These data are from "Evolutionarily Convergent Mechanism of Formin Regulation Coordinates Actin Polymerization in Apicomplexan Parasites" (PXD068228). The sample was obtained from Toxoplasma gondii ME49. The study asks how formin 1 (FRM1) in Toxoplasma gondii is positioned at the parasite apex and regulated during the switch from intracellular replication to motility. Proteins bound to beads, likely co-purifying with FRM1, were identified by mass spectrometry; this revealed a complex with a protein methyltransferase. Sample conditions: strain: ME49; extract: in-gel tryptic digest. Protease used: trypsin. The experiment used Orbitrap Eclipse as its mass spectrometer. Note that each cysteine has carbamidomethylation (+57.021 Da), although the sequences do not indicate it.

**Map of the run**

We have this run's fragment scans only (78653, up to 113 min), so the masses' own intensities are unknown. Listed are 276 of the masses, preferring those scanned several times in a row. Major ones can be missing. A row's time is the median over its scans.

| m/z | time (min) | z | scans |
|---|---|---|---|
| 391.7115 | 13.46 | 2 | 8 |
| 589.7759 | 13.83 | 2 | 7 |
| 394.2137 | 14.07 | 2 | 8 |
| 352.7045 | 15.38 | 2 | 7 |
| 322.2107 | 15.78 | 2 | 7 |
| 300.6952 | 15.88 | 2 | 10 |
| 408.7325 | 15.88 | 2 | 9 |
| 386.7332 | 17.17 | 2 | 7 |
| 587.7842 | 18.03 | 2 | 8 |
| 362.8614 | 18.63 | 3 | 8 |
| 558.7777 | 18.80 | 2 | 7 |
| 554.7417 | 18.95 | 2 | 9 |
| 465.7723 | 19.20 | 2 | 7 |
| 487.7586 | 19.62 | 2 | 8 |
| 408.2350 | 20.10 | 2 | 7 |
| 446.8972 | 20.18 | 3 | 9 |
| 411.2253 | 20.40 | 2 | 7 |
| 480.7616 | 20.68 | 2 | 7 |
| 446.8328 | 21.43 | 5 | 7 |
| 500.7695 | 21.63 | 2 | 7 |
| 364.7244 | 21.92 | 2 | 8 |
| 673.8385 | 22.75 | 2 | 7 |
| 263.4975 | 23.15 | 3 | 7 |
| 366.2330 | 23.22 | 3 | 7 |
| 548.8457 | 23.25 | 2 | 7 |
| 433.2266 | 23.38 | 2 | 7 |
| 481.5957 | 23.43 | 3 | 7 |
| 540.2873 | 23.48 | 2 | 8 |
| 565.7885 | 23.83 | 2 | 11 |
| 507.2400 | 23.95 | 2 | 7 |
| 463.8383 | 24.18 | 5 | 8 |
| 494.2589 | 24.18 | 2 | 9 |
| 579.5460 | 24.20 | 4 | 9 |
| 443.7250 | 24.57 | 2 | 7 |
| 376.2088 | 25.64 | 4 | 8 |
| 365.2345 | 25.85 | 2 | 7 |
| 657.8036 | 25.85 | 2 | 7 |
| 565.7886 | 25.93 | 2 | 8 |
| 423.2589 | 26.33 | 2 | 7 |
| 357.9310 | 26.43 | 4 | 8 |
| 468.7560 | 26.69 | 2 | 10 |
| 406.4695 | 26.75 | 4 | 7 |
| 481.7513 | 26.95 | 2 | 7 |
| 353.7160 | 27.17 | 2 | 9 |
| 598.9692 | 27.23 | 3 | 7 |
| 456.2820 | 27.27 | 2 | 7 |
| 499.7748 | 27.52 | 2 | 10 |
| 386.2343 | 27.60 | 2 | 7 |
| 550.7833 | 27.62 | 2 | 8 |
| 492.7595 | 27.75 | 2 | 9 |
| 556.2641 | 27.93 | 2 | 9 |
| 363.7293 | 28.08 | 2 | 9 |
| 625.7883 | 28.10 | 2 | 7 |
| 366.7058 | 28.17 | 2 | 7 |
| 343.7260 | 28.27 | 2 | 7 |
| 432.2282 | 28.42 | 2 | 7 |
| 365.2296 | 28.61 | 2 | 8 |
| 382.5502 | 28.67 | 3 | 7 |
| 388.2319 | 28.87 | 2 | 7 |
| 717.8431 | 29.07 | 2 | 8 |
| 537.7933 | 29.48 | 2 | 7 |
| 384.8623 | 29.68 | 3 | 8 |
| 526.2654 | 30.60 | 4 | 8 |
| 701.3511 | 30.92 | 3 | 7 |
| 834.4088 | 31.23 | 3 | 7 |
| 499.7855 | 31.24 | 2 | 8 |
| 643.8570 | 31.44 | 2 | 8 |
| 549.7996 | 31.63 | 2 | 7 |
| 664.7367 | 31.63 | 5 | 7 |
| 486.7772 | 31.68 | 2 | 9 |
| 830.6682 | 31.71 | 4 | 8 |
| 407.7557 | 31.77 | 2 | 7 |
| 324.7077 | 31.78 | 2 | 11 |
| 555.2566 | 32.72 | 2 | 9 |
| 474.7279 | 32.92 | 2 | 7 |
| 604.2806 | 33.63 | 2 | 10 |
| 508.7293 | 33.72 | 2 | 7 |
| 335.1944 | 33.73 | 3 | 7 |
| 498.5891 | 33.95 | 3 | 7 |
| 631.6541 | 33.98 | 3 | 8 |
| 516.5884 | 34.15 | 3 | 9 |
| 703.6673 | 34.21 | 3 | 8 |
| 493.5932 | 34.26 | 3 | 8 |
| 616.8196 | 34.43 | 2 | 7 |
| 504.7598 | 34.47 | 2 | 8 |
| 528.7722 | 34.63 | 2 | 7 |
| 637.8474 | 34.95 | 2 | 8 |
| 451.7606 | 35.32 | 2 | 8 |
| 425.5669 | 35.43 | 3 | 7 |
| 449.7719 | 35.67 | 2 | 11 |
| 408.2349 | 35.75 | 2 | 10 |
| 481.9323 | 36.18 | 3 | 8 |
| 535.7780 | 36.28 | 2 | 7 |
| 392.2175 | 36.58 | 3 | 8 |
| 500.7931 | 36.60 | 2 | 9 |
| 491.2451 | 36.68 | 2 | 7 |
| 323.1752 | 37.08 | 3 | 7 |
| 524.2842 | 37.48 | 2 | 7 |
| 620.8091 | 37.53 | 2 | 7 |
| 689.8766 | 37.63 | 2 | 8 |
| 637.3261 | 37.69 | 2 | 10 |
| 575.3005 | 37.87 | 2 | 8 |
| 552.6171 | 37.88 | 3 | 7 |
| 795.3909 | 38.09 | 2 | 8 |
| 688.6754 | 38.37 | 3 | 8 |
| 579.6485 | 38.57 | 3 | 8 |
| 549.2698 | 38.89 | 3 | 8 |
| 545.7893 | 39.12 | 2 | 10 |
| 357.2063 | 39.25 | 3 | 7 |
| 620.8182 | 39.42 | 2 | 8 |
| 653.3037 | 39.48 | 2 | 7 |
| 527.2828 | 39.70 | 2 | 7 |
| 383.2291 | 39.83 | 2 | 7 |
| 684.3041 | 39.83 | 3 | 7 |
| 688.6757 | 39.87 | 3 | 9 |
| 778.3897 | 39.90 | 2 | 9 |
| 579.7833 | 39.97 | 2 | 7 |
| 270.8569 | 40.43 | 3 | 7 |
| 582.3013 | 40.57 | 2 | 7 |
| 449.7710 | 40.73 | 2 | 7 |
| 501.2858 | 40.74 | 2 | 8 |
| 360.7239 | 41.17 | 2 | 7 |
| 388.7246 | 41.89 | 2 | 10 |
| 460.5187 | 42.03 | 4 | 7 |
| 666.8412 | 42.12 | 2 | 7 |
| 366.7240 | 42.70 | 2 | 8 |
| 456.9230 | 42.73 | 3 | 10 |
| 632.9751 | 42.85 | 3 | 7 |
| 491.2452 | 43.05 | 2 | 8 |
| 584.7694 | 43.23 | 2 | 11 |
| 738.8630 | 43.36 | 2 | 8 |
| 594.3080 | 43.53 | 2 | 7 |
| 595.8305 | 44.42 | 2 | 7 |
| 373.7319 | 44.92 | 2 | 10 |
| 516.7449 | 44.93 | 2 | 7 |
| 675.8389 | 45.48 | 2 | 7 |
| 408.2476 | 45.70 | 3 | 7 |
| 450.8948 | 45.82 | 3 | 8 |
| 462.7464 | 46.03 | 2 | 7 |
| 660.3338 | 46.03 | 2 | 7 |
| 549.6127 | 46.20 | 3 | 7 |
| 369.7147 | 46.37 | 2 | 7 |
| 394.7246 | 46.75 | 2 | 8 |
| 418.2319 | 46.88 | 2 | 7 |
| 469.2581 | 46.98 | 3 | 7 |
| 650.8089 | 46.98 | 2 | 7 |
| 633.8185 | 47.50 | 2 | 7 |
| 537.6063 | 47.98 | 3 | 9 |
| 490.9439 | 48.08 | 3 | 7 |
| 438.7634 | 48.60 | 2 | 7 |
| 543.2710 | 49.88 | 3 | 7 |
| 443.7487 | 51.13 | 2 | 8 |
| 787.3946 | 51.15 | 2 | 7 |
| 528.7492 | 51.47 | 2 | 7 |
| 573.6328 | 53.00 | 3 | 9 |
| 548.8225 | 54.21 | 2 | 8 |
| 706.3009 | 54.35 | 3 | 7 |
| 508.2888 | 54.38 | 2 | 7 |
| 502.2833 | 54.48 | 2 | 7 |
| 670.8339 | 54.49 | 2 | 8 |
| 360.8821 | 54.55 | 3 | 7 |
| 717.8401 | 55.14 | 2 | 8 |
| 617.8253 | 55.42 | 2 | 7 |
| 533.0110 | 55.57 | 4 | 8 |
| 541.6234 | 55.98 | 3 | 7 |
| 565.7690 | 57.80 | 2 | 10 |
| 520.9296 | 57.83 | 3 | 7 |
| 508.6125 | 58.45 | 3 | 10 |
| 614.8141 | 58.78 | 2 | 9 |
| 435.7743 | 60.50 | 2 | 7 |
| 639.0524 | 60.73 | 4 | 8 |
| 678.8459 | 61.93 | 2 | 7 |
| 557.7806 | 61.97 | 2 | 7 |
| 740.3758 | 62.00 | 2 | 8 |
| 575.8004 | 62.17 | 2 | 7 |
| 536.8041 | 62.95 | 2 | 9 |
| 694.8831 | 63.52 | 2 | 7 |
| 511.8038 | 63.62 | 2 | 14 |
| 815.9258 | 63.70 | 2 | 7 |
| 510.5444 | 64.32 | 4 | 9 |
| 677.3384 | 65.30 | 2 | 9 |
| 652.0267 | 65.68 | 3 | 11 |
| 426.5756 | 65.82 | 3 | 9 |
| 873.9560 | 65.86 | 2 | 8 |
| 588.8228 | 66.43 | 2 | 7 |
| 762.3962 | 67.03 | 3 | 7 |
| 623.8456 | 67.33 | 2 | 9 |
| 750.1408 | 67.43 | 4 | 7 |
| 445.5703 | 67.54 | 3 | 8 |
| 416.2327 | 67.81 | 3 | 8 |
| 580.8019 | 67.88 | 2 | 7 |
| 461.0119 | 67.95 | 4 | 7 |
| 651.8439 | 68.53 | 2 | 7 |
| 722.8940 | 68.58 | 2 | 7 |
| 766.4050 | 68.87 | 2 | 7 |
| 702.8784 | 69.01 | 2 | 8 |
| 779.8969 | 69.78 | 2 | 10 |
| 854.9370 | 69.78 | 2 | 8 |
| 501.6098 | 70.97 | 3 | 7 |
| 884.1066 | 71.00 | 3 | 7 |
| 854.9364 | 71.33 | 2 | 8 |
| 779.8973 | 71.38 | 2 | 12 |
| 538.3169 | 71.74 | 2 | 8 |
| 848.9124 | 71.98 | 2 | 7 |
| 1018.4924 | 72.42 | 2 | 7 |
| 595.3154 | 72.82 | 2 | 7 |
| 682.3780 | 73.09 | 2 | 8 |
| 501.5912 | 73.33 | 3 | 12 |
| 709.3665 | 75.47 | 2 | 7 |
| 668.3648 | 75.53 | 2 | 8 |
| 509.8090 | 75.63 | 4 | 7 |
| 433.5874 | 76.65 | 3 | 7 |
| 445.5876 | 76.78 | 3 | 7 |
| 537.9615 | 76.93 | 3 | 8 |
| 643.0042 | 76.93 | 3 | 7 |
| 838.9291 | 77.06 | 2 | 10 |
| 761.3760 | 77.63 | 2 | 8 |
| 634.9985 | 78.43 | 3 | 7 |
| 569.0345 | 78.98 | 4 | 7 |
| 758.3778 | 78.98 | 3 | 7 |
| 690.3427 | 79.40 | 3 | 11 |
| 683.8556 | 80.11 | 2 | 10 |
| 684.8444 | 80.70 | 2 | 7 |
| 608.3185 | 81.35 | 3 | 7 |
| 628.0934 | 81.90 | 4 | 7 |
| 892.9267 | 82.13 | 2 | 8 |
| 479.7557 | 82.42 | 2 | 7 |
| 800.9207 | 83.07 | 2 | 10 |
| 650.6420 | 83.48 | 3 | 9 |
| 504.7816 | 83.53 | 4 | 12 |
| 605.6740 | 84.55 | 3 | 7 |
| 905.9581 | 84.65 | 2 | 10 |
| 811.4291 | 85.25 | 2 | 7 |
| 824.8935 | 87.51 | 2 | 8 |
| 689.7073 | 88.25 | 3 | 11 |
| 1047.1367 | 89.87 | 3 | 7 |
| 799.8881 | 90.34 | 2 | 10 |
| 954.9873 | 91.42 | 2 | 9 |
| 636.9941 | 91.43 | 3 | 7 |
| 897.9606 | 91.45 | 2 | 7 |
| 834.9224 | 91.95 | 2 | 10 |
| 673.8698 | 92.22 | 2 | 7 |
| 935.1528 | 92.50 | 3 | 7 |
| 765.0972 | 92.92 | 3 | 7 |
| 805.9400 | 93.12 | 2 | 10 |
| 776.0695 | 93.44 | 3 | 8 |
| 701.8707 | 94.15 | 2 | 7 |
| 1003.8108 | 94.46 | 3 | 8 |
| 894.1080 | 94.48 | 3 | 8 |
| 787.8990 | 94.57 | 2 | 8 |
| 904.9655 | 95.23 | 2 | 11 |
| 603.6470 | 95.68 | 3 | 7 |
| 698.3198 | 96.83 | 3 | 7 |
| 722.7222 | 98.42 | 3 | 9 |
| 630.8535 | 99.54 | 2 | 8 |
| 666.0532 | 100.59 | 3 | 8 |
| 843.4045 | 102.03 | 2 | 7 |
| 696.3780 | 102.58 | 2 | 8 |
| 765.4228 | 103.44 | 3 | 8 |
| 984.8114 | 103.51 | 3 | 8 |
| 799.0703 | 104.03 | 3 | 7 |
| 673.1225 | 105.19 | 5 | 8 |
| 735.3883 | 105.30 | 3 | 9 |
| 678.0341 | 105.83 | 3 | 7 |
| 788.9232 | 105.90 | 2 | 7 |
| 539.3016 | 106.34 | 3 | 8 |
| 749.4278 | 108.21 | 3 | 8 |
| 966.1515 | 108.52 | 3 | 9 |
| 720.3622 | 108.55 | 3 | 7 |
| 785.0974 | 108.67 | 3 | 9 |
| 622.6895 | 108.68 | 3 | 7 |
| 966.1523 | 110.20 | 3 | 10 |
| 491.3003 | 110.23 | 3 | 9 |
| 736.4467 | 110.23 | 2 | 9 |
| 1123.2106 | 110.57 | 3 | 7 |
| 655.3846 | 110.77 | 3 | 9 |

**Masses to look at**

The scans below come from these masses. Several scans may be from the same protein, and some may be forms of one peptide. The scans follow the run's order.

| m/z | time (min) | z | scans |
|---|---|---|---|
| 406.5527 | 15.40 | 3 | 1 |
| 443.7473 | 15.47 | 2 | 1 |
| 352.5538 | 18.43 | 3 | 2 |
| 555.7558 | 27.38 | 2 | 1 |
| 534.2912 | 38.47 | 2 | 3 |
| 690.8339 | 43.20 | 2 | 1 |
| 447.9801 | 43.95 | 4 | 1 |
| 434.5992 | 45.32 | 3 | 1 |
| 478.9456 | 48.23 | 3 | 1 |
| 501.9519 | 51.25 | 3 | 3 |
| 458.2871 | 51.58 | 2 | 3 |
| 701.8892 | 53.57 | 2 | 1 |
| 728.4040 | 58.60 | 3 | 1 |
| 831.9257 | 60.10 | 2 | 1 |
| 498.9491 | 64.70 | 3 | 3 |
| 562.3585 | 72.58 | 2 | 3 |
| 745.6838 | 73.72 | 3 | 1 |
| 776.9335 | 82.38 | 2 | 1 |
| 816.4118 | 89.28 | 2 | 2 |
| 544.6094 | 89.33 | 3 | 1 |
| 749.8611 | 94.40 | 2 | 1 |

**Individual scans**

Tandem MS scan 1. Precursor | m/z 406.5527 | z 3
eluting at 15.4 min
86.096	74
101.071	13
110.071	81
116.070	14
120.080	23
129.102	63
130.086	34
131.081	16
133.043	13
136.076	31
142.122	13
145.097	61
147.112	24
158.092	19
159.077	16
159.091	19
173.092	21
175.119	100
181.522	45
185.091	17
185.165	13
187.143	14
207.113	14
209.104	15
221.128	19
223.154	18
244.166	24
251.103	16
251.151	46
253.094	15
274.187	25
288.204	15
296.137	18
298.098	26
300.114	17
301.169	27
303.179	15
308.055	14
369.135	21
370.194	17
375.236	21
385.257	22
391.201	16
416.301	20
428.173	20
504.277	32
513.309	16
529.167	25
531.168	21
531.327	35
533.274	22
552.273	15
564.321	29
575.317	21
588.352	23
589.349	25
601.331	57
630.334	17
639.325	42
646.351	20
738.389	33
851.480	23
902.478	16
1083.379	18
Candidate sequences:
  ASAHLHPELSR: 99%
Annotated peaks: y1 at 175.119 | imm. H at 110.071 | imm. L/I at 86.096 | y5 at 601.331 | y6 at 738.389 | y4 at 504.277 | y5^2+ at 301.169 | y7 at 851.480 | y3 at 375.236 | y1-NH3 at 158.092 | internal SAH at 296.137 | b2 at 159.077 | a2 at 131.081

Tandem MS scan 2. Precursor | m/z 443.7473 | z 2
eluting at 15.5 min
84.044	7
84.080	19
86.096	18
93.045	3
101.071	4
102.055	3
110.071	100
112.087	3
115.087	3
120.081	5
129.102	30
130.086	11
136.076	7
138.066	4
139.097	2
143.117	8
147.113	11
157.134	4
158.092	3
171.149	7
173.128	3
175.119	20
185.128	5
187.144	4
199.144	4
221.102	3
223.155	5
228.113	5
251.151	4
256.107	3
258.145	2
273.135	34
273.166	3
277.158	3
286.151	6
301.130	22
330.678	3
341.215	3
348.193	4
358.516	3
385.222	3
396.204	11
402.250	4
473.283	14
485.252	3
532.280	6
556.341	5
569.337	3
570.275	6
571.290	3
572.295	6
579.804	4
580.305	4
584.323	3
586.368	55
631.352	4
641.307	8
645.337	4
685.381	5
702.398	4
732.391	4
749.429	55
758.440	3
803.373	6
Candidate sequences:
  HYLAVQR: 99%
Annotated peaks: imm. H at 110.071 | y5 at 586.368 | y6 at 749.429 | a2 at 273.135 | b2 at 301.130 | y1 at 175.119 | imm. L/I at 86.096 | y4 at 473.283 | b3-H2O at 396.204 | imm. Y at 136.076 | imm. Q-NH3 at 84.044 | y2-NH3 at 286.151 | internal LA at 185.128 | y3 at 402.250 | imm. Q at 101.071 | internal YLA at 348.193 | internal LA-CO at 157.134 | imm. R-NH3 at 112.087 | b5 at 584.323 | y5-NH3 at 569.337 | y3-NH3 at 385.222 | b4 at 485.252 | y1-NH3 at 158.092

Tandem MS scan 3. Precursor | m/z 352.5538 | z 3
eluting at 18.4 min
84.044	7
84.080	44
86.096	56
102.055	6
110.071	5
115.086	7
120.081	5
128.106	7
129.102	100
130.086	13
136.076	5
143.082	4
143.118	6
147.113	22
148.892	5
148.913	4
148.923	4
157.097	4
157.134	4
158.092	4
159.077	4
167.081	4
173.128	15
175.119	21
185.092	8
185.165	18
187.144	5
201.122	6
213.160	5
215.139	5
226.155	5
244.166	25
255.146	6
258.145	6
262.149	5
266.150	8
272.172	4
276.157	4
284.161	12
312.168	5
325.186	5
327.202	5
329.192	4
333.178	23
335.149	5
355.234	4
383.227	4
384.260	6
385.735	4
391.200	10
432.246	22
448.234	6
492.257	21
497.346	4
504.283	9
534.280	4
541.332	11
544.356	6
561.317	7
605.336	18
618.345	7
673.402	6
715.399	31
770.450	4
Candidate sequences:
  VLKPSVVGEK: 99%
Annotated peaks: y1-H2O at 129.102 | imm. L/I at 86.096 | imm. K-NH3 at 84.080 | y7 at 715.399 | y3 at 333.178 | y4 at 432.246 | y1 at 147.113 | a2 at 185.165 | y1-NH3 at 130.086 | internal PSV at 284.161 | internal PSV-H2O at 266.150 | y6 at 618.345 | imm. E-H2O at 84.044 | imm. E at 102.055 | y2-H2O at 258.145 | b2 at 213.160 | y2 at 276.157
Likely also present: LATPEIQKR, charge 3, m/z 352.55; its peaks: y1 at 175.119 | b4 at 383.227 | y4 at 544.356 | y5 at 673.402 | y6 at 770.450

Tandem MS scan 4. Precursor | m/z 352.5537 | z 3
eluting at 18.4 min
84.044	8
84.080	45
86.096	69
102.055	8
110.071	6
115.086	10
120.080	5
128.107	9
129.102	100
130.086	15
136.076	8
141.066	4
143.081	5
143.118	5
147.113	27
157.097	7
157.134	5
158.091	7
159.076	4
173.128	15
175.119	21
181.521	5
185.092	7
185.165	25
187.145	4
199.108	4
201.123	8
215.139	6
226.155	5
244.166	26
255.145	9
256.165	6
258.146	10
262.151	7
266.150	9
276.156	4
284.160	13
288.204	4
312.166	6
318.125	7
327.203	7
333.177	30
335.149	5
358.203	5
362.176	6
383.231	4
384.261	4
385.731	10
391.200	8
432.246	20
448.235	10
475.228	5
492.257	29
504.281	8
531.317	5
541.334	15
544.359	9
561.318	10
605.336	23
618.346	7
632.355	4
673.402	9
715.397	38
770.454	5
Same precursor as scan 3 and at about the same time. The peaks in common include that scan's y1, y2, y3, y4, y6 and y7.
Candidate sequences:
  VLKPSVVGEK: 99%
Annotated peaks: y1-H2O at 129.102 | imm. L/I at 86.096 | imm. K-NH3 at 84.080 | y7 at 715.397 | y3 at 333.177 | y1 at 147.113 | a2 at 185.165 | y4 at 432.246 | y1-NH3 at 130.086 | internal PSV at 284.160 | y2-H2O at 258.146 | internal PSV-H2O at 266.150 | imm. E at 102.055 | imm. E-H2O at 84.044 | y6 at 618.346 | internal VVG at 256.165 | y7^2+ at 358.203 | y5 at 531.317 | y2 at 276.156
Likely also present: LATPEIQKR, charge 3, m/z 352.55; its peaks: y1 at 175.119 | b4 at 383.231 | y4 at 544.359 | y5 at 673.402 | y6 at 770.454

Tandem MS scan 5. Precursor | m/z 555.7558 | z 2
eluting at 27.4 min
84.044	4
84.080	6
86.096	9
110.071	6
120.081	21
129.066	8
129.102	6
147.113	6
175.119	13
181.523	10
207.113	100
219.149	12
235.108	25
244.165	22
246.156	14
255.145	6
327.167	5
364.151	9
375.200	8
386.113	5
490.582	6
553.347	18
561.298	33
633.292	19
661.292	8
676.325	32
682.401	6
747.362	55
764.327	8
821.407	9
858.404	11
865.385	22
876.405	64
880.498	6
Candidate sequences:
  SFEADSVEAR: 99%
Annotated peaks: a2 at 207.113 | y8 at 876.405 | y7 at 747.362 | y5 at 561.298 | y6 at 676.325 | b2 at 235.108 | imm. F at 120.081 | y2 at 246.156 | y1 at 175.119 | b3 at 364.151 | y3 at 375.200 | imm. E-H2O at 84.044

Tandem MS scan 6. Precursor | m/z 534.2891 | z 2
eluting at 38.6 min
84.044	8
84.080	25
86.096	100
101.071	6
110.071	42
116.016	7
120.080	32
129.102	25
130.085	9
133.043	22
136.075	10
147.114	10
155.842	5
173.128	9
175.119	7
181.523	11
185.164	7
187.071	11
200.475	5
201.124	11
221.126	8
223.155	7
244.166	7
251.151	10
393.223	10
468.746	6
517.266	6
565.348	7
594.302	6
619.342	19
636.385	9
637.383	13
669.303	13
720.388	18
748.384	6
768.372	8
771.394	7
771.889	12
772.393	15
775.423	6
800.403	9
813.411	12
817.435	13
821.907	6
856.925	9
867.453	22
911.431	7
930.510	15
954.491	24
Candidate sequences:
  ISFTGSTAVGK: 85%
  another sequence or form: 15%
Annotated peaks: imm. L/I at 86.096 | imm. F at 120.080 | y1-H2O at 129.102 | imm. K-NH3 at 84.080 | y10 at 954.491 | y9 at 867.453 | y7 at 619.342 | y8 at 720.388 | b2 at 201.124 | y1 at 147.114 | a2 at 173.128 | y1-NH3 at 130.085 | y10-H2O^2+ at 468.746

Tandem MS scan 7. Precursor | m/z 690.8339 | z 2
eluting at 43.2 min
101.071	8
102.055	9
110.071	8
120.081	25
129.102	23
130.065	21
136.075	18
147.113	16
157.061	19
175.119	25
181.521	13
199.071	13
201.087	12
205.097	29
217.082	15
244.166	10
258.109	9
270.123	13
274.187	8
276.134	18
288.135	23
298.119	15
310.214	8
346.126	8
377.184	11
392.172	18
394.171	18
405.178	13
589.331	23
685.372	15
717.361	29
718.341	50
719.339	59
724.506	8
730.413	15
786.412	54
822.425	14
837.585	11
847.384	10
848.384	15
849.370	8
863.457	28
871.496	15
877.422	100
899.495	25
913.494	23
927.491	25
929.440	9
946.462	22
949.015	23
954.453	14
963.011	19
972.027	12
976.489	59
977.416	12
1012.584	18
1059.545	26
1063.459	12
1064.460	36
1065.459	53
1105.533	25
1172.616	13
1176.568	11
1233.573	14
Candidate sequences:
  FGAEVCQSEVVR: 99%
Annotated peaks: y7 at 877.422 | y8 at 976.489 | b2 at 205.097 | y9 at 1105.533 | y1 at 175.119 | imm. F at 120.081 | y5 at 589.331 | b3 at 276.134 | b4 at 405.178 | y10 at 1176.568 | a4 at 377.184 | internal GAE at 258.109 | imm. E at 102.055 | y2 at 274.187 | imm. Q at 101.071
Likely also present: RLETTGQLLIADREEQAK, charge 3, m/z 691.04; its peaks: y1 at 147.113 | b7 at 786.412 | b8 at 899.495 | y8 at 946.462 | b9 at 1012.584 | y9 at 1059.545

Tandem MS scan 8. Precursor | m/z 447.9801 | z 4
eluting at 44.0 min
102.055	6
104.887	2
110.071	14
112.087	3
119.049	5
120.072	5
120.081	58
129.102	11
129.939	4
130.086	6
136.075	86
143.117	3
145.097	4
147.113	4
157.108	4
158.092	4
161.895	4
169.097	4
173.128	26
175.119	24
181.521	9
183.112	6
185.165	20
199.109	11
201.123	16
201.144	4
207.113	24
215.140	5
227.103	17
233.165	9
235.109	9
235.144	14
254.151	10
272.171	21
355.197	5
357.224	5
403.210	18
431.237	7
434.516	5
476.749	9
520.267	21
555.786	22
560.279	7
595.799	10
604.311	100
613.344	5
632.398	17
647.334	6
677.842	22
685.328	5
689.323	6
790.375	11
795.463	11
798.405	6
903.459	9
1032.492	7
Candidate sequences:
  YASLFPASHLCNRPR: 99%
Annotated peaks: y10^2+ at 604.311 | imm. Y at 136.075 | imm. F at 120.081 | internal SL-CO at 173.128 | a2 at 207.113 | y1 at 175.119 | y11^2+ at 677.842 | y9^2+ at 555.786 | y2 at 272.171 | y8^2+ at 520.267 | y10^3+ at 403.210 | internal SL at 201.123 | imm. H at 110.071 | y10-NH3^2+ at 595.799 | b2 at 235.109 | y7^2+ at 476.749 | internal SL-H2O at 183.112 | y6-NH3 at 798.405 | y5-NH3 at 685.328 | internal PA at 169.097 | y1-NH3 at 158.092 | y1-H2O at 157.108 | imm. R-NH3 at 112.087

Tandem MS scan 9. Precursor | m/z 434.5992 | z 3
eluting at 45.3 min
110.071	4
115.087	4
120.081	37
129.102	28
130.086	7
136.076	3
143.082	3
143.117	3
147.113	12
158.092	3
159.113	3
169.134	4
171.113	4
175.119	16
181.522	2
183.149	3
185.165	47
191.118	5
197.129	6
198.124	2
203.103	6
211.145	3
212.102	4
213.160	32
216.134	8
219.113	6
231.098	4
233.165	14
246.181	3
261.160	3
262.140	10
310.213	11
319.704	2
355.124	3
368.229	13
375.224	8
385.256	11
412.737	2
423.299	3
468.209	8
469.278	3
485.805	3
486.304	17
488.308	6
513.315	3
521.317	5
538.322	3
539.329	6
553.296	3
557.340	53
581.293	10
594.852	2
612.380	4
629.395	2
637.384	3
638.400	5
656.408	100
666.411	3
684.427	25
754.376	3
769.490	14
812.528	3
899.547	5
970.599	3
Candidate sequences:
  IFAASKPVIIDK: 99%
Annotated peaks: imm. F at 120.081 | y1-H2O at 129.102 | y6 at 684.427 | a2 at 233.165 | y1 at 147.113 | internal PVI at 310.213 | y2 at 262.140 | y3 at 375.224 | y1-NH3 at 130.086 | y4 at 488.308 | y8 at 899.547 | y10^2+ at 521.317 | y9 at 970.599 | internal PVII at 423.299 | b2 at 261.160 | y9^2+ at 485.805 | y6-H2O at 666.411 | y7 at 812.528 | internal PVIID at 538.322 | y11^2+ at 594.852
Likely also present: VLVATPLR, charge 2, m/z 434.78; its peaks: y1 at 175.119 | b2 at 213.160 | y3 at 385.256 | y4 at 486.304 | y5 at 557.340 | y6 at 656.408 | y7 at 769.490

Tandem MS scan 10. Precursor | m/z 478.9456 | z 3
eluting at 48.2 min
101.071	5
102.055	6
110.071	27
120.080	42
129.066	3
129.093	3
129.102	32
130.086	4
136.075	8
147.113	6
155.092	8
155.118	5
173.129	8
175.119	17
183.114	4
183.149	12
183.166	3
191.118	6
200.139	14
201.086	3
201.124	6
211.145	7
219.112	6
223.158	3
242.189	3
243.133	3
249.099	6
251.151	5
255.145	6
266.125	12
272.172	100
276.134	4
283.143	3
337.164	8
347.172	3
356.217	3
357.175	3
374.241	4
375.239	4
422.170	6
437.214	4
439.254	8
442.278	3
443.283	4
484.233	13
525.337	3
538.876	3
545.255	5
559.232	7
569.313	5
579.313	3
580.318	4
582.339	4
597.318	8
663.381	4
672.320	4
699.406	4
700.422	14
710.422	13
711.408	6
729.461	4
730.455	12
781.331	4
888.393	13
Candidate sequences:
  HQAFLKPLIDPR: 99%
Annotated peaks: y2 at 272.172 | imm. F at 120.080 | imm. H at 110.071 | y1 at 175.119 | b4 at 484.233 | y6 at 710.422 | b2 at 266.125 | internal PL-CO at 183.149 | internal PLID at 439.254 | b5 at 597.318 | b3 at 337.164 | internal PL at 211.145 | internal AF-CO at 191.118 | b2-NH3 at 249.099 | internal AF at 219.112 | y2-NH3 at 255.145 | imm. Q at 101.071 | b10^2+ at 582.339 | b5-H2O at 579.313 | internal LK at 242.189 | internal QAF at 347.172

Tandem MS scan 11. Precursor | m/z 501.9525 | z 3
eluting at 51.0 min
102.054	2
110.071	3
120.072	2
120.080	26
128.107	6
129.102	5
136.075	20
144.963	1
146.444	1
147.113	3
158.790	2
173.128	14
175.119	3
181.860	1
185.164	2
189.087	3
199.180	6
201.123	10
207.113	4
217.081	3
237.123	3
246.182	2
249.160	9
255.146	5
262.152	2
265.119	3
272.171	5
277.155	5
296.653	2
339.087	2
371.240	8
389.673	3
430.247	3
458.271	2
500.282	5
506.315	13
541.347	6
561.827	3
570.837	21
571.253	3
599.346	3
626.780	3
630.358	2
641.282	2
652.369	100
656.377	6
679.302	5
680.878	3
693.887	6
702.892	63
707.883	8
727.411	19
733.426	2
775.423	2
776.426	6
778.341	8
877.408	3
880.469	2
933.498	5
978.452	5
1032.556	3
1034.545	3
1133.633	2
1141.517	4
Candidate sequences:
  VTYEEK[Trimethyl]LVEVPR: 85%
  another sequence or form: 15%
Annotated peaks: y10^2+ at 652.369 | y11^2+ at 702.892 | y9^2+ at 570.837 | imm. Y at 136.075 | a2 at 173.128 | y8^2+ at 506.315 | b2 at 201.123 | y3 at 371.240 | y11-H2O^2+ at 693.887 | y2 at 272.171 | y2-NH3 at 255.146 | y4 at 500.282 | y1 at 175.119 | internal TY-CO at 237.123 | y9-H2O^2+ at 561.827 | internal TY at 265.119 | y5 at 599.346 | imm. E at 102.054

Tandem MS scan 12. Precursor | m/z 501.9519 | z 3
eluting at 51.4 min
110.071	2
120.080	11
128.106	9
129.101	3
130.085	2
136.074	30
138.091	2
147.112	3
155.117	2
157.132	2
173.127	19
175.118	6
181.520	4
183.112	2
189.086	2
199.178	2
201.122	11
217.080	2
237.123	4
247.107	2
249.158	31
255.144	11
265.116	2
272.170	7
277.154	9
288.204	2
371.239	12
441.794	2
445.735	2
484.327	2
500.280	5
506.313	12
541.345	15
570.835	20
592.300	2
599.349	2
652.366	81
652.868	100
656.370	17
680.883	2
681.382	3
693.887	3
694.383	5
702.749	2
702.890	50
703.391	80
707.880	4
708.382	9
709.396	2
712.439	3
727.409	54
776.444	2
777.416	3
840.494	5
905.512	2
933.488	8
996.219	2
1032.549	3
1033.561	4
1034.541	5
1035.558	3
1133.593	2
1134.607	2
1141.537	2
Same precursor as scan 11 and at about the same time. Shared peaks include scan 11's y2, y3, y4, y5, y8^2+, y9^2+, y10^2+ and y11^2+.
Candidate sequences:
  VTYEEK[Trimethyl]LVEVPR: 90%
Annotated peaks: y10^2+ iso1 at 652.868 | y10^2+ at 652.366 | y11^2+ iso1 at 703.391 | y11^2+ at 702.890 | imm. Y at 136.074 | y9^2+ at 570.835 | a2 at 173.127 | b11-H2O^2+ at 656.370 | y8^2+ at 506.313 | y3 at 371.239 | b2 at 201.122 | y2-NH3 at 255.144 | y2 at 272.170 | y1 at 175.118 | y4 at 500.280 | y11-NH3^2+ at 694.383 | internal TY-CO at 237.123 | y11-H2O^2+ at 693.887 | y6 at 712.439 | internal TY at 265.116 | y7^2+ at 441.794 | b9 at 1133.593 | y5 at 599.349 | internal TY-H2O at 247.107 | internal YEEK[Trimethyl] at 592.300 | b2-H2O at 183.112 | b7 at 905.512

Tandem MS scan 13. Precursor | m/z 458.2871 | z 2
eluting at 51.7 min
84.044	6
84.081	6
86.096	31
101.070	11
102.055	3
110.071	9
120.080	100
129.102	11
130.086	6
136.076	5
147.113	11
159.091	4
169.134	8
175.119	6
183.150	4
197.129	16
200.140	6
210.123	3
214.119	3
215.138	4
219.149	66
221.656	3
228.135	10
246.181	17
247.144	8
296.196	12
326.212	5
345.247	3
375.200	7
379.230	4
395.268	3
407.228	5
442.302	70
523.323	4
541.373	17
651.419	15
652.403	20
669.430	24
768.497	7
Candidate sequences:
  FVQVPVVK: 99%
Annotated peaks: imm. F at 120.080 | y4 at 442.302 | a2 at 219.149 | y6 at 669.430 | y6-NH3 at 652.403 | y2 at 246.181 | y5 at 541.373 | internal VP at 197.129 | internal VPV at 296.196 | imm. Q at 101.070 | y1 at 147.113 | y1-H2O at 129.102 | internal VQ at 228.135 | internal VP-CO at 169.134 | b2 at 247.144 | b3 at 375.200 | y7 at 768.497 | imm. K-NH3 at 84.081 | internal VQ-CO at 200.140 | y1-NH3 at 130.086 | imm. Q-NH3 at 84.044 | internal VPVV at 395.268 | y4^2+ at 221.656 | y3 at 345.247

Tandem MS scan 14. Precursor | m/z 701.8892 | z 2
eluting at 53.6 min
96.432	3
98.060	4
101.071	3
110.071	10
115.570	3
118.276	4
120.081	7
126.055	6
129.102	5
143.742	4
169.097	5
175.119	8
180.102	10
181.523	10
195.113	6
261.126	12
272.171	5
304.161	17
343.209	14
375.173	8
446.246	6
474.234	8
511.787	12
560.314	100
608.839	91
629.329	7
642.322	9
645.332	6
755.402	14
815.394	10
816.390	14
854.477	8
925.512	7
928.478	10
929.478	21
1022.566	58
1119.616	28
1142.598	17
Candidate sequences:
  VSPPPAVLSPDAPR: 99%
Annotated peaks: y11^2+ at 560.314 | y12^2+ at 608.839 | y10 at 1022.566 | y11 at 1119.616 | y7 at 755.402 | y3 at 343.209 | y10^2+ at 511.787 | y6 at 642.322 | y8 at 854.477 | y1 at 175.119 | y9 at 925.512 | internal PP at 195.113 | b2-H2O at 169.097 | y2 at 272.171

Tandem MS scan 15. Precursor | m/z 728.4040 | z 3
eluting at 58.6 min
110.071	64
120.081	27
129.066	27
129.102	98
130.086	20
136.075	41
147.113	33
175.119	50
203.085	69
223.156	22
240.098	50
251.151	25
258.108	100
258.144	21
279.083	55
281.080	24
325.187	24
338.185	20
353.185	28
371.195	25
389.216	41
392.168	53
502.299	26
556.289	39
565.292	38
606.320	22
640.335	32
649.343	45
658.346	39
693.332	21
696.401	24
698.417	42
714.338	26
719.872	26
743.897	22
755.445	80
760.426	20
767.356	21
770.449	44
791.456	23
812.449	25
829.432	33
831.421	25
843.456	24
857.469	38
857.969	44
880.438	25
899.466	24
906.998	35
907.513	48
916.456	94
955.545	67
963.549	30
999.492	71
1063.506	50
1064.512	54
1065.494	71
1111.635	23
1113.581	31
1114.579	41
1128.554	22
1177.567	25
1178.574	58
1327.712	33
Candidate sequences:
  EQIVGHGLTHGVSIGPVINQK: 99%
Annotated peaks: b2 at 258.108 | y1-H2O at 129.102 | y7 at 755.445 | y9 at 955.545 | imm. H at 110.071 | b2-H2O at 240.098 | b13-H2O^2+ at 649.343 | y17^2+ iso1 at 857.969 | y6 at 698.417 | y3 at 389.216 | b11-H2O^2+ at 556.289 | b13^2+ at 658.346 | y17^2+ at 857.469 | b11^2+ at 565.292 | y18^2+ at 906.998 | y1 at 147.113 | y19^2+ at 963.549 | b3-H2O at 353.185 | y4 at 502.299 | b3 at 371.195 | y11 at 1111.635 | b12-NH3^2+ at 606.320 | y2-NH3 at 258.144 | y1-NH3 at 130.086 | y15^2+ at 760.426

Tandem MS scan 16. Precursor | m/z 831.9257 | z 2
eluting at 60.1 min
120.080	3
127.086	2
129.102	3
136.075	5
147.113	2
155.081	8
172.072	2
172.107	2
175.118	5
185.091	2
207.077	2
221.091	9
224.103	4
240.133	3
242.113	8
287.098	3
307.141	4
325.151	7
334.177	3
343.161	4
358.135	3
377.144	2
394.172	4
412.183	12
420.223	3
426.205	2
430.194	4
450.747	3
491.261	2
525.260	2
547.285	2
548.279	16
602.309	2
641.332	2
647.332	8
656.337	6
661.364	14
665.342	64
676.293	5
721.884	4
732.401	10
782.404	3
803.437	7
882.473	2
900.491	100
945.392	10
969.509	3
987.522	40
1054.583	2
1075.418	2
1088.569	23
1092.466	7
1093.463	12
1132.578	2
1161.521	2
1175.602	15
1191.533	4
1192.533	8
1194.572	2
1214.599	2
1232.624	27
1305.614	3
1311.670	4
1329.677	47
Candidate sequences:
  YGLPGSTSPAALGASASR: 99%
Annotated peaks: y10 at 900.491 | y15^2+ at 665.342 | y15 at 1329.677 | y11 at 987.522 | y14 at 1232.624 | y12 at 1088.569 | y6 at 548.279 | y13 at 1175.602 | y7 at 661.364 | y8 at 732.401 | b2 at 221.091 | internal PGS at 242.113 | internal PG at 155.081 | y9 at 803.437 | y15-H2O^2+ at 656.337 | y1 at 175.118 | imm. Y at 136.075 | y16^2+ at 721.884 | internal PGSTS at 430.194 | internal PGST at 343.161 | y15-H2O at 1311.670 | internal PGS-H2O at 224.103 | y10^2+ at 450.747 | y4 at 420.223 | y11-H2O at 969.509 | internal PAA at 240.133 | b3 at 334.177 | y5 at 491.261 | internal PG-CO at 127.086 | y10-H2O at 882.473 | internal SP at 185.091

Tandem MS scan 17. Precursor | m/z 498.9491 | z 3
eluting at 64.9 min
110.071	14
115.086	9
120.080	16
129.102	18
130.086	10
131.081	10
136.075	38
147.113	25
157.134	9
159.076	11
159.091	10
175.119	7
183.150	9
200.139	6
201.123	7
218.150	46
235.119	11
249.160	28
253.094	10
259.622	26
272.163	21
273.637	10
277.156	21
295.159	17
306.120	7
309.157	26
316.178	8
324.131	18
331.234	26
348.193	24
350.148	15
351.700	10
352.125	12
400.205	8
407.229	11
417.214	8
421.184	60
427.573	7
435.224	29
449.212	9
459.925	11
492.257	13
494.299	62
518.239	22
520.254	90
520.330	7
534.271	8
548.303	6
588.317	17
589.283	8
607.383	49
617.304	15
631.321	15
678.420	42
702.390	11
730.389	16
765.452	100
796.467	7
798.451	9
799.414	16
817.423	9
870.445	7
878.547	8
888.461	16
Candidate sequences:
  VPHDAPLSALYIAK: 99%
Annotated peaks: y7 at 765.452 | b5 at 520.254 | y4 at 494.299 | internal PHDA at 421.184 | y5 at 607.383 | y2 at 218.150 | y6 at 678.420 | imm. Y at 136.075 | internal SALY at 435.224 | internal LY-CO at 249.160 | y3 at 331.234 | b6^2+ at 309.157 | y1 at 147.113 | internal ALY at 348.193 | internal PHDAP at 518.239 | internal LSA at 272.163 | internal LY at 277.156 | y1-H2O at 129.102 | internal HDA at 324.131 | b7 at 730.389 | b8-H2O at 799.414 | b9 at 888.461 | internal PHD at 350.148 | b6 at 617.304 | internal PHDAPL at 631.321 | imm. H at 110.071 | a5 at 492.257 | internal PH at 235.119 | a7 at 702.390 | internal SA at 159.076 | internal SA-CO at 131.081 | y1-NH3 at 130.086 | internal HD at 253.094 | b8 at 817.423 | b4 at 449.212 | b8-H2O^2+ at 400.205 | b3-H2O at 316.178 | b9-H2O at 870.445 | y2-NH3 at 201.123 | y2-H2O at 200.139

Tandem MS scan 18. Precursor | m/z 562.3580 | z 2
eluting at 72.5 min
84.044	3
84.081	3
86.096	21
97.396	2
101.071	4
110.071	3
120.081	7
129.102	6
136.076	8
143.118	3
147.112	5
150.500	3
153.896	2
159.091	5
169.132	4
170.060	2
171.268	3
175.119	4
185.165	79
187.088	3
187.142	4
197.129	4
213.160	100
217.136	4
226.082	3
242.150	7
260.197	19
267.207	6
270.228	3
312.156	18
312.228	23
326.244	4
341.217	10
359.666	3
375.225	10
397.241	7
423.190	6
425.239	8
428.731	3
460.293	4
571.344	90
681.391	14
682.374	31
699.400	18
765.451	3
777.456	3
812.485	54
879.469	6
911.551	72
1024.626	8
Candidate sequences:
  VLVLQPVDIK: 99%
Annotated peaks: b2 at 213.160 | y5 at 571.344 | a2 at 185.165 | y8 at 911.551 | y7 at 812.485 | y6-NH3 at 682.374 | b3 at 312.228 | imm. L/I at 86.096 | y2 at 260.197 | internal PVD at 312.156 | y6 at 699.400 | y6-H2O at 681.391 | y3 at 375.225 | internal VLQ at 341.217 | y9 at 1024.626 | internal PVDI at 425.239 | internal LQ at 242.150 | y1-H2O at 129.102 | y1 at 147.112 | internal PV at 197.129 | imm. Q at 101.071 | internal LVL at 326.244 | internal PV-CO at 169.132 | imm. Q-NH3 at 84.044 | imm. K-NH3 at 84.081

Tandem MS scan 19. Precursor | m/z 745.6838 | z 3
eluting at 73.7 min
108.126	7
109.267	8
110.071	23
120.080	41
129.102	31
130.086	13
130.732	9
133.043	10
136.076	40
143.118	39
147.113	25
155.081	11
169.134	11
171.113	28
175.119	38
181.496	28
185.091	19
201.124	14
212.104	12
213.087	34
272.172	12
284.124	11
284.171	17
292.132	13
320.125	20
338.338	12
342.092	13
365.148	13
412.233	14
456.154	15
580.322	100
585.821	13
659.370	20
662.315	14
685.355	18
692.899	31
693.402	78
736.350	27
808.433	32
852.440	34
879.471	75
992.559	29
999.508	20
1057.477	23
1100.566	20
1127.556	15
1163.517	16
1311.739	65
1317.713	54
Candidate sequences:
  GLQDDDNCPDLLADLPAQHK: 99%
Annotated peaks: y5 at 580.322 | y6 at 693.402 | y8 at 879.471 | y12 at 1317.713 | a2 at 143.118 | internal PD at 213.087 | y7 at 808.433 | y1-H2O at 129.102 | y9 at 992.559 | b2 at 171.113 | y1 at 147.113 | imm. H at 110.071 | y12^2+ at 659.370 | internal PD-CO at 185.091 | y2 at 284.171 | y3 at 412.233 | y1-NH3 at 130.086 | imm. C(cam) at 133.043

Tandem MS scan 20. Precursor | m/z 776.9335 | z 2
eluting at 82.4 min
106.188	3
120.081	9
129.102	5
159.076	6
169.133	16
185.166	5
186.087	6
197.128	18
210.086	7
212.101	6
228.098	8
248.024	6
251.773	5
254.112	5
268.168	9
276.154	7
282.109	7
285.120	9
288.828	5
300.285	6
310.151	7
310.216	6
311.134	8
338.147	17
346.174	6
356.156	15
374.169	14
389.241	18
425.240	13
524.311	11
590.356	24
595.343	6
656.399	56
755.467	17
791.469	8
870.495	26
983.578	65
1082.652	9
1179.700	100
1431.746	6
Candidate sequences:
  GSTGAPVLDVPAVLEK: 99%
Annotated peaks: y11 at 1179.700 | y9 at 983.578 | y6 at 656.399 | y8 at 870.495 | y11^2+ at 590.356 | internal PV at 197.128 | y3 at 389.241 | y7 at 755.467 | internal PV-CO at 169.133 | b5-H2O at 356.156 | b5 at 374.169 | internal PVLD at 425.240 | internal PVLDV at 524.311 | internal APV at 268.168 | b4-H2O at 285.120 | y10 at 1082.652 | b3-H2O at 228.098 | y2 at 276.154 | internal PVL at 310.216 | a5 at 346.174 | internal TG at 159.076 | y1-H2O at 129.102

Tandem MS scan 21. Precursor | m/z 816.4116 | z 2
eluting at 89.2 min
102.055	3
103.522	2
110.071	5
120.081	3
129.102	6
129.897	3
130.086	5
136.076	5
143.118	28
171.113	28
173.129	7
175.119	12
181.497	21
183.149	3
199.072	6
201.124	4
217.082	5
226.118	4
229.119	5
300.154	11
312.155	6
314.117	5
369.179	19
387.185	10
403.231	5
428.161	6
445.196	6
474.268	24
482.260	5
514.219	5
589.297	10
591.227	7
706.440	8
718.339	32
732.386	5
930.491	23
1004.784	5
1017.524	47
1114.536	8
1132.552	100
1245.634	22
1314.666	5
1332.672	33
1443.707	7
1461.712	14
Candidate sequences:
  AVESIDSLVEDAVER: 99%
Annotated peaks: y10 at 1132.552 | y9 at 1017.524 | y12 at 1332.672 | y6 at 718.339 | a2 at 143.118 | b2 at 171.113 | y4 at 474.268 | y8 at 930.491 | y11 at 1245.634 | b4-H2O at 369.179 | y13 at 1461.712 | y1 at 175.119 | b3 at 300.154 | b4 at 387.185 | y5 at 589.297 | y10-H2O at 1114.536 | internal SI-CO at 173.129 | y13-H2O at 1443.707 | internal ES-H2O at 199.072 | internal ESID at 445.196 | internal VE at 229.119 | b5-H2O at 482.260 | internal ES at 217.082 | y12-H2O at 1314.666 | y3 at 403.231 | internal SI at 201.124 | imm. E at 102.055

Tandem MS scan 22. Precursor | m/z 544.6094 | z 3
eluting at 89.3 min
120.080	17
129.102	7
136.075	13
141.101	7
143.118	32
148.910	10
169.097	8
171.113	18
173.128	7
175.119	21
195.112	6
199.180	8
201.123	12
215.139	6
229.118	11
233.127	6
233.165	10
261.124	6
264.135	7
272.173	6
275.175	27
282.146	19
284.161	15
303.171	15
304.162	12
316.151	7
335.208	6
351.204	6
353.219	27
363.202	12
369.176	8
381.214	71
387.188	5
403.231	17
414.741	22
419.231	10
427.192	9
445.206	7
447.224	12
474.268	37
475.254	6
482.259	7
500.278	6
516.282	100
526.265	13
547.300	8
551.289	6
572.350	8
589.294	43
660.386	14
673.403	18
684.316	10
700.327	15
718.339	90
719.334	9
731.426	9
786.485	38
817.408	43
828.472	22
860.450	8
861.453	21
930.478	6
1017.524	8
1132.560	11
Same neutral mass as scan 21, at another charge and at about the same time. The peaks in common include scan 21's b4, y1, y3, y4, y5, y6, y9 and y10.
Candidate sequences:
  AVESIDSLVEDAVER: 99%
Annotated peaks: y6 at 718.339 | y7 at 817.408 | y5 at 589.294 | y4 at 474.268 | a2 at 143.118 | y1 at 175.119 | b3-H2O at 282.146 | b2 at 171.113 | y3 at 403.231 | y6-H2O at 700.327 | y2 at 304.162 | y10 at 1132.560 | b7-H2O at 684.316 | y9 at 1017.524 | b4-H2O at 369.176 | internal VES at 316.151 | b5-H2O at 482.259 | b5 at 500.278 | b4 at 387.188
Likely also present: LFPALSVWR, charge 2, m/z 544.82; its peaks: y4 at 547.300 | y5 at 660.386 | y6 at 731.426 | y7 at 828.472

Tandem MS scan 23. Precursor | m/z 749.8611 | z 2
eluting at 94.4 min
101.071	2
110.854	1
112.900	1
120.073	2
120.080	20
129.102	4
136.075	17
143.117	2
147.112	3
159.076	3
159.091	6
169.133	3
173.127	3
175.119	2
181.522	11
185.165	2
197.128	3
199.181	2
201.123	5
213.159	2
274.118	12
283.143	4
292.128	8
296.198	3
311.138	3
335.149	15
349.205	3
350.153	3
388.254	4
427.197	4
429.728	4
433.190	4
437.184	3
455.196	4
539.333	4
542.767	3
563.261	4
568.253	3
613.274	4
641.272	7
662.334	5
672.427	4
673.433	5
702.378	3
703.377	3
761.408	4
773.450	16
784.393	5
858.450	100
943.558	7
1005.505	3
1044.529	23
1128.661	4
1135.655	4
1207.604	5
Candidate sequences:
  GSFYWPVVLDCR: 99%
Annotated peaks: y7 at 858.450 | y8 at 1044.529 | imm. F at 120.080 | imm. Y at 136.075 | y2 at 335.149 | b3-H2O at 274.118 | b3 at 292.128 | b5 at 641.272 | imm. W at 159.091 | y5 at 662.334 | y9 at 1207.604 | a5 at 613.274 | a4 at 427.197 | y4 at 563.261 | internal FY-CO at 283.143 | b4 at 455.196 | y7^2+ at 429.728 | internal YW at 350.153 | internal PV at 197.128 | internal PV-CO at 169.133 | b4-H2O at 437.184 | internal FY at 311.138 | internal PVV at 296.198 | internal VL-CO at 185.165 | internal VL at 213.159 | y1 at 175.119

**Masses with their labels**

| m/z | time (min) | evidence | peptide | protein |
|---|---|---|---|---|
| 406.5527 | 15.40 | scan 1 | ASAHLHPELSR | Uncharacterized protein (S8ETW5) |
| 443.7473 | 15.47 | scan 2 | HYLAVQR | Uncharacterized protein (S8ETW5) |
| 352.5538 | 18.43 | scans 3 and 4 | VLKPSVVGEK | ALV7 |
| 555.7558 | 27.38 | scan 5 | SFEADSVEAR | Uncharacterized protein (S8ETW5) |
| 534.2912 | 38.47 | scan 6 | ISFTGSTAVGK | NADP-dependent succinate-semialdehyde dehydrogenase (S8GL69) |
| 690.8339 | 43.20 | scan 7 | FGAEVCQSEVVR | NADP-dependent succinate-semialdehyde dehydrogenase (S8GL69) |
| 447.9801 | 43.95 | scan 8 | YASLFPASHLCNRPR | Uncharacterized protein (S8ETW5) |
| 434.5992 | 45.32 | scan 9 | IFAASKPVIIDK | Uncharacterized protein (S8ETW5) |
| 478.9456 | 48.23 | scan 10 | HQAFLKPLIDPR | Uncharacterized protein (S8ETW5) |
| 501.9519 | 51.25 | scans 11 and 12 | VTYEEK[Trimethyl]LVEVPR | ALV7 |
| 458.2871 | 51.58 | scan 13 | FVQVPVVK | ALV7 |
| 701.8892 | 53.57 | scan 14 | VSPPPAVLSPDAPR | Uncharacterized protein (S8ETW5) |
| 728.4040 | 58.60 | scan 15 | EQIVGHGLTHGVSIGPVINQK | NADP-dependent succinate-semialdehyde dehydrogenase (S8GL69) |
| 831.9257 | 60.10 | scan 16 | YGLPGSTSPAALGASASR | Uncharacterized protein (S8ETW5) |
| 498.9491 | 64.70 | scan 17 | VPHDAPLSALYIAK | NADP-dependent succinate-semialdehyde dehydrogenase (S8GL69) |
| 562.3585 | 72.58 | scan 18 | VLVLQPVDIK | ALV7 |
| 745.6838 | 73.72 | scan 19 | GLQDDDNCPDLLADLPAQHK | Uncharacterized protein (S8ETW5) |
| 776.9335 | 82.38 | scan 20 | GSTGAPVLDVPAVLEK | Uncharacterized protein (S8ETW5) |
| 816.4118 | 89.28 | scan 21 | AVESIDSLVEDAVER | NADP-dependent succinate-semialdehyde dehydrogenase (S8GL69) |
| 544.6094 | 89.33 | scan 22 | AVESIDSLVEDAVER | NADP-dependent succinate-semialdehyde dehydrogenase (S8GL69) |
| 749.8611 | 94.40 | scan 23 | GSFYWPVVLDCR | NADP-dependent succinate-semialdehyde dehydrogenase (S8GL69) |

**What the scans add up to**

- Scans 1, 2, 5, 8, 9, 10, 14, 16, 19 and 20: 10 peptides of Uncharacterized protein (TGME49_234250, S8ETW5). These scans cover residues 380-386, 458-472, 499-510, 1040-1053, 1126-1135, 1180-1195, 1198-1208, 1358-1377, 1459-1476 and 2077-2088 of its 2276 residues.
- Scans 3, 4, 11, 12, 13 and 18: 4 peptides of Alveolin domain containing intermediate filament IMC11 (ALV7, S8GG14). These scans cover residues 36-45, 53-62, 65-72 and 81-92 of its 134 residues.
- Scans 6, 7, 15, 17, 21, 22 and 23: 6 peptides of NADP-dependent succinate-semialdehyde dehydrogenase (TGME49_257480, S8GL69). These scans cover residues 370-383, 408-419, 421-431, 507-542 and 566-577 of its 709 residues.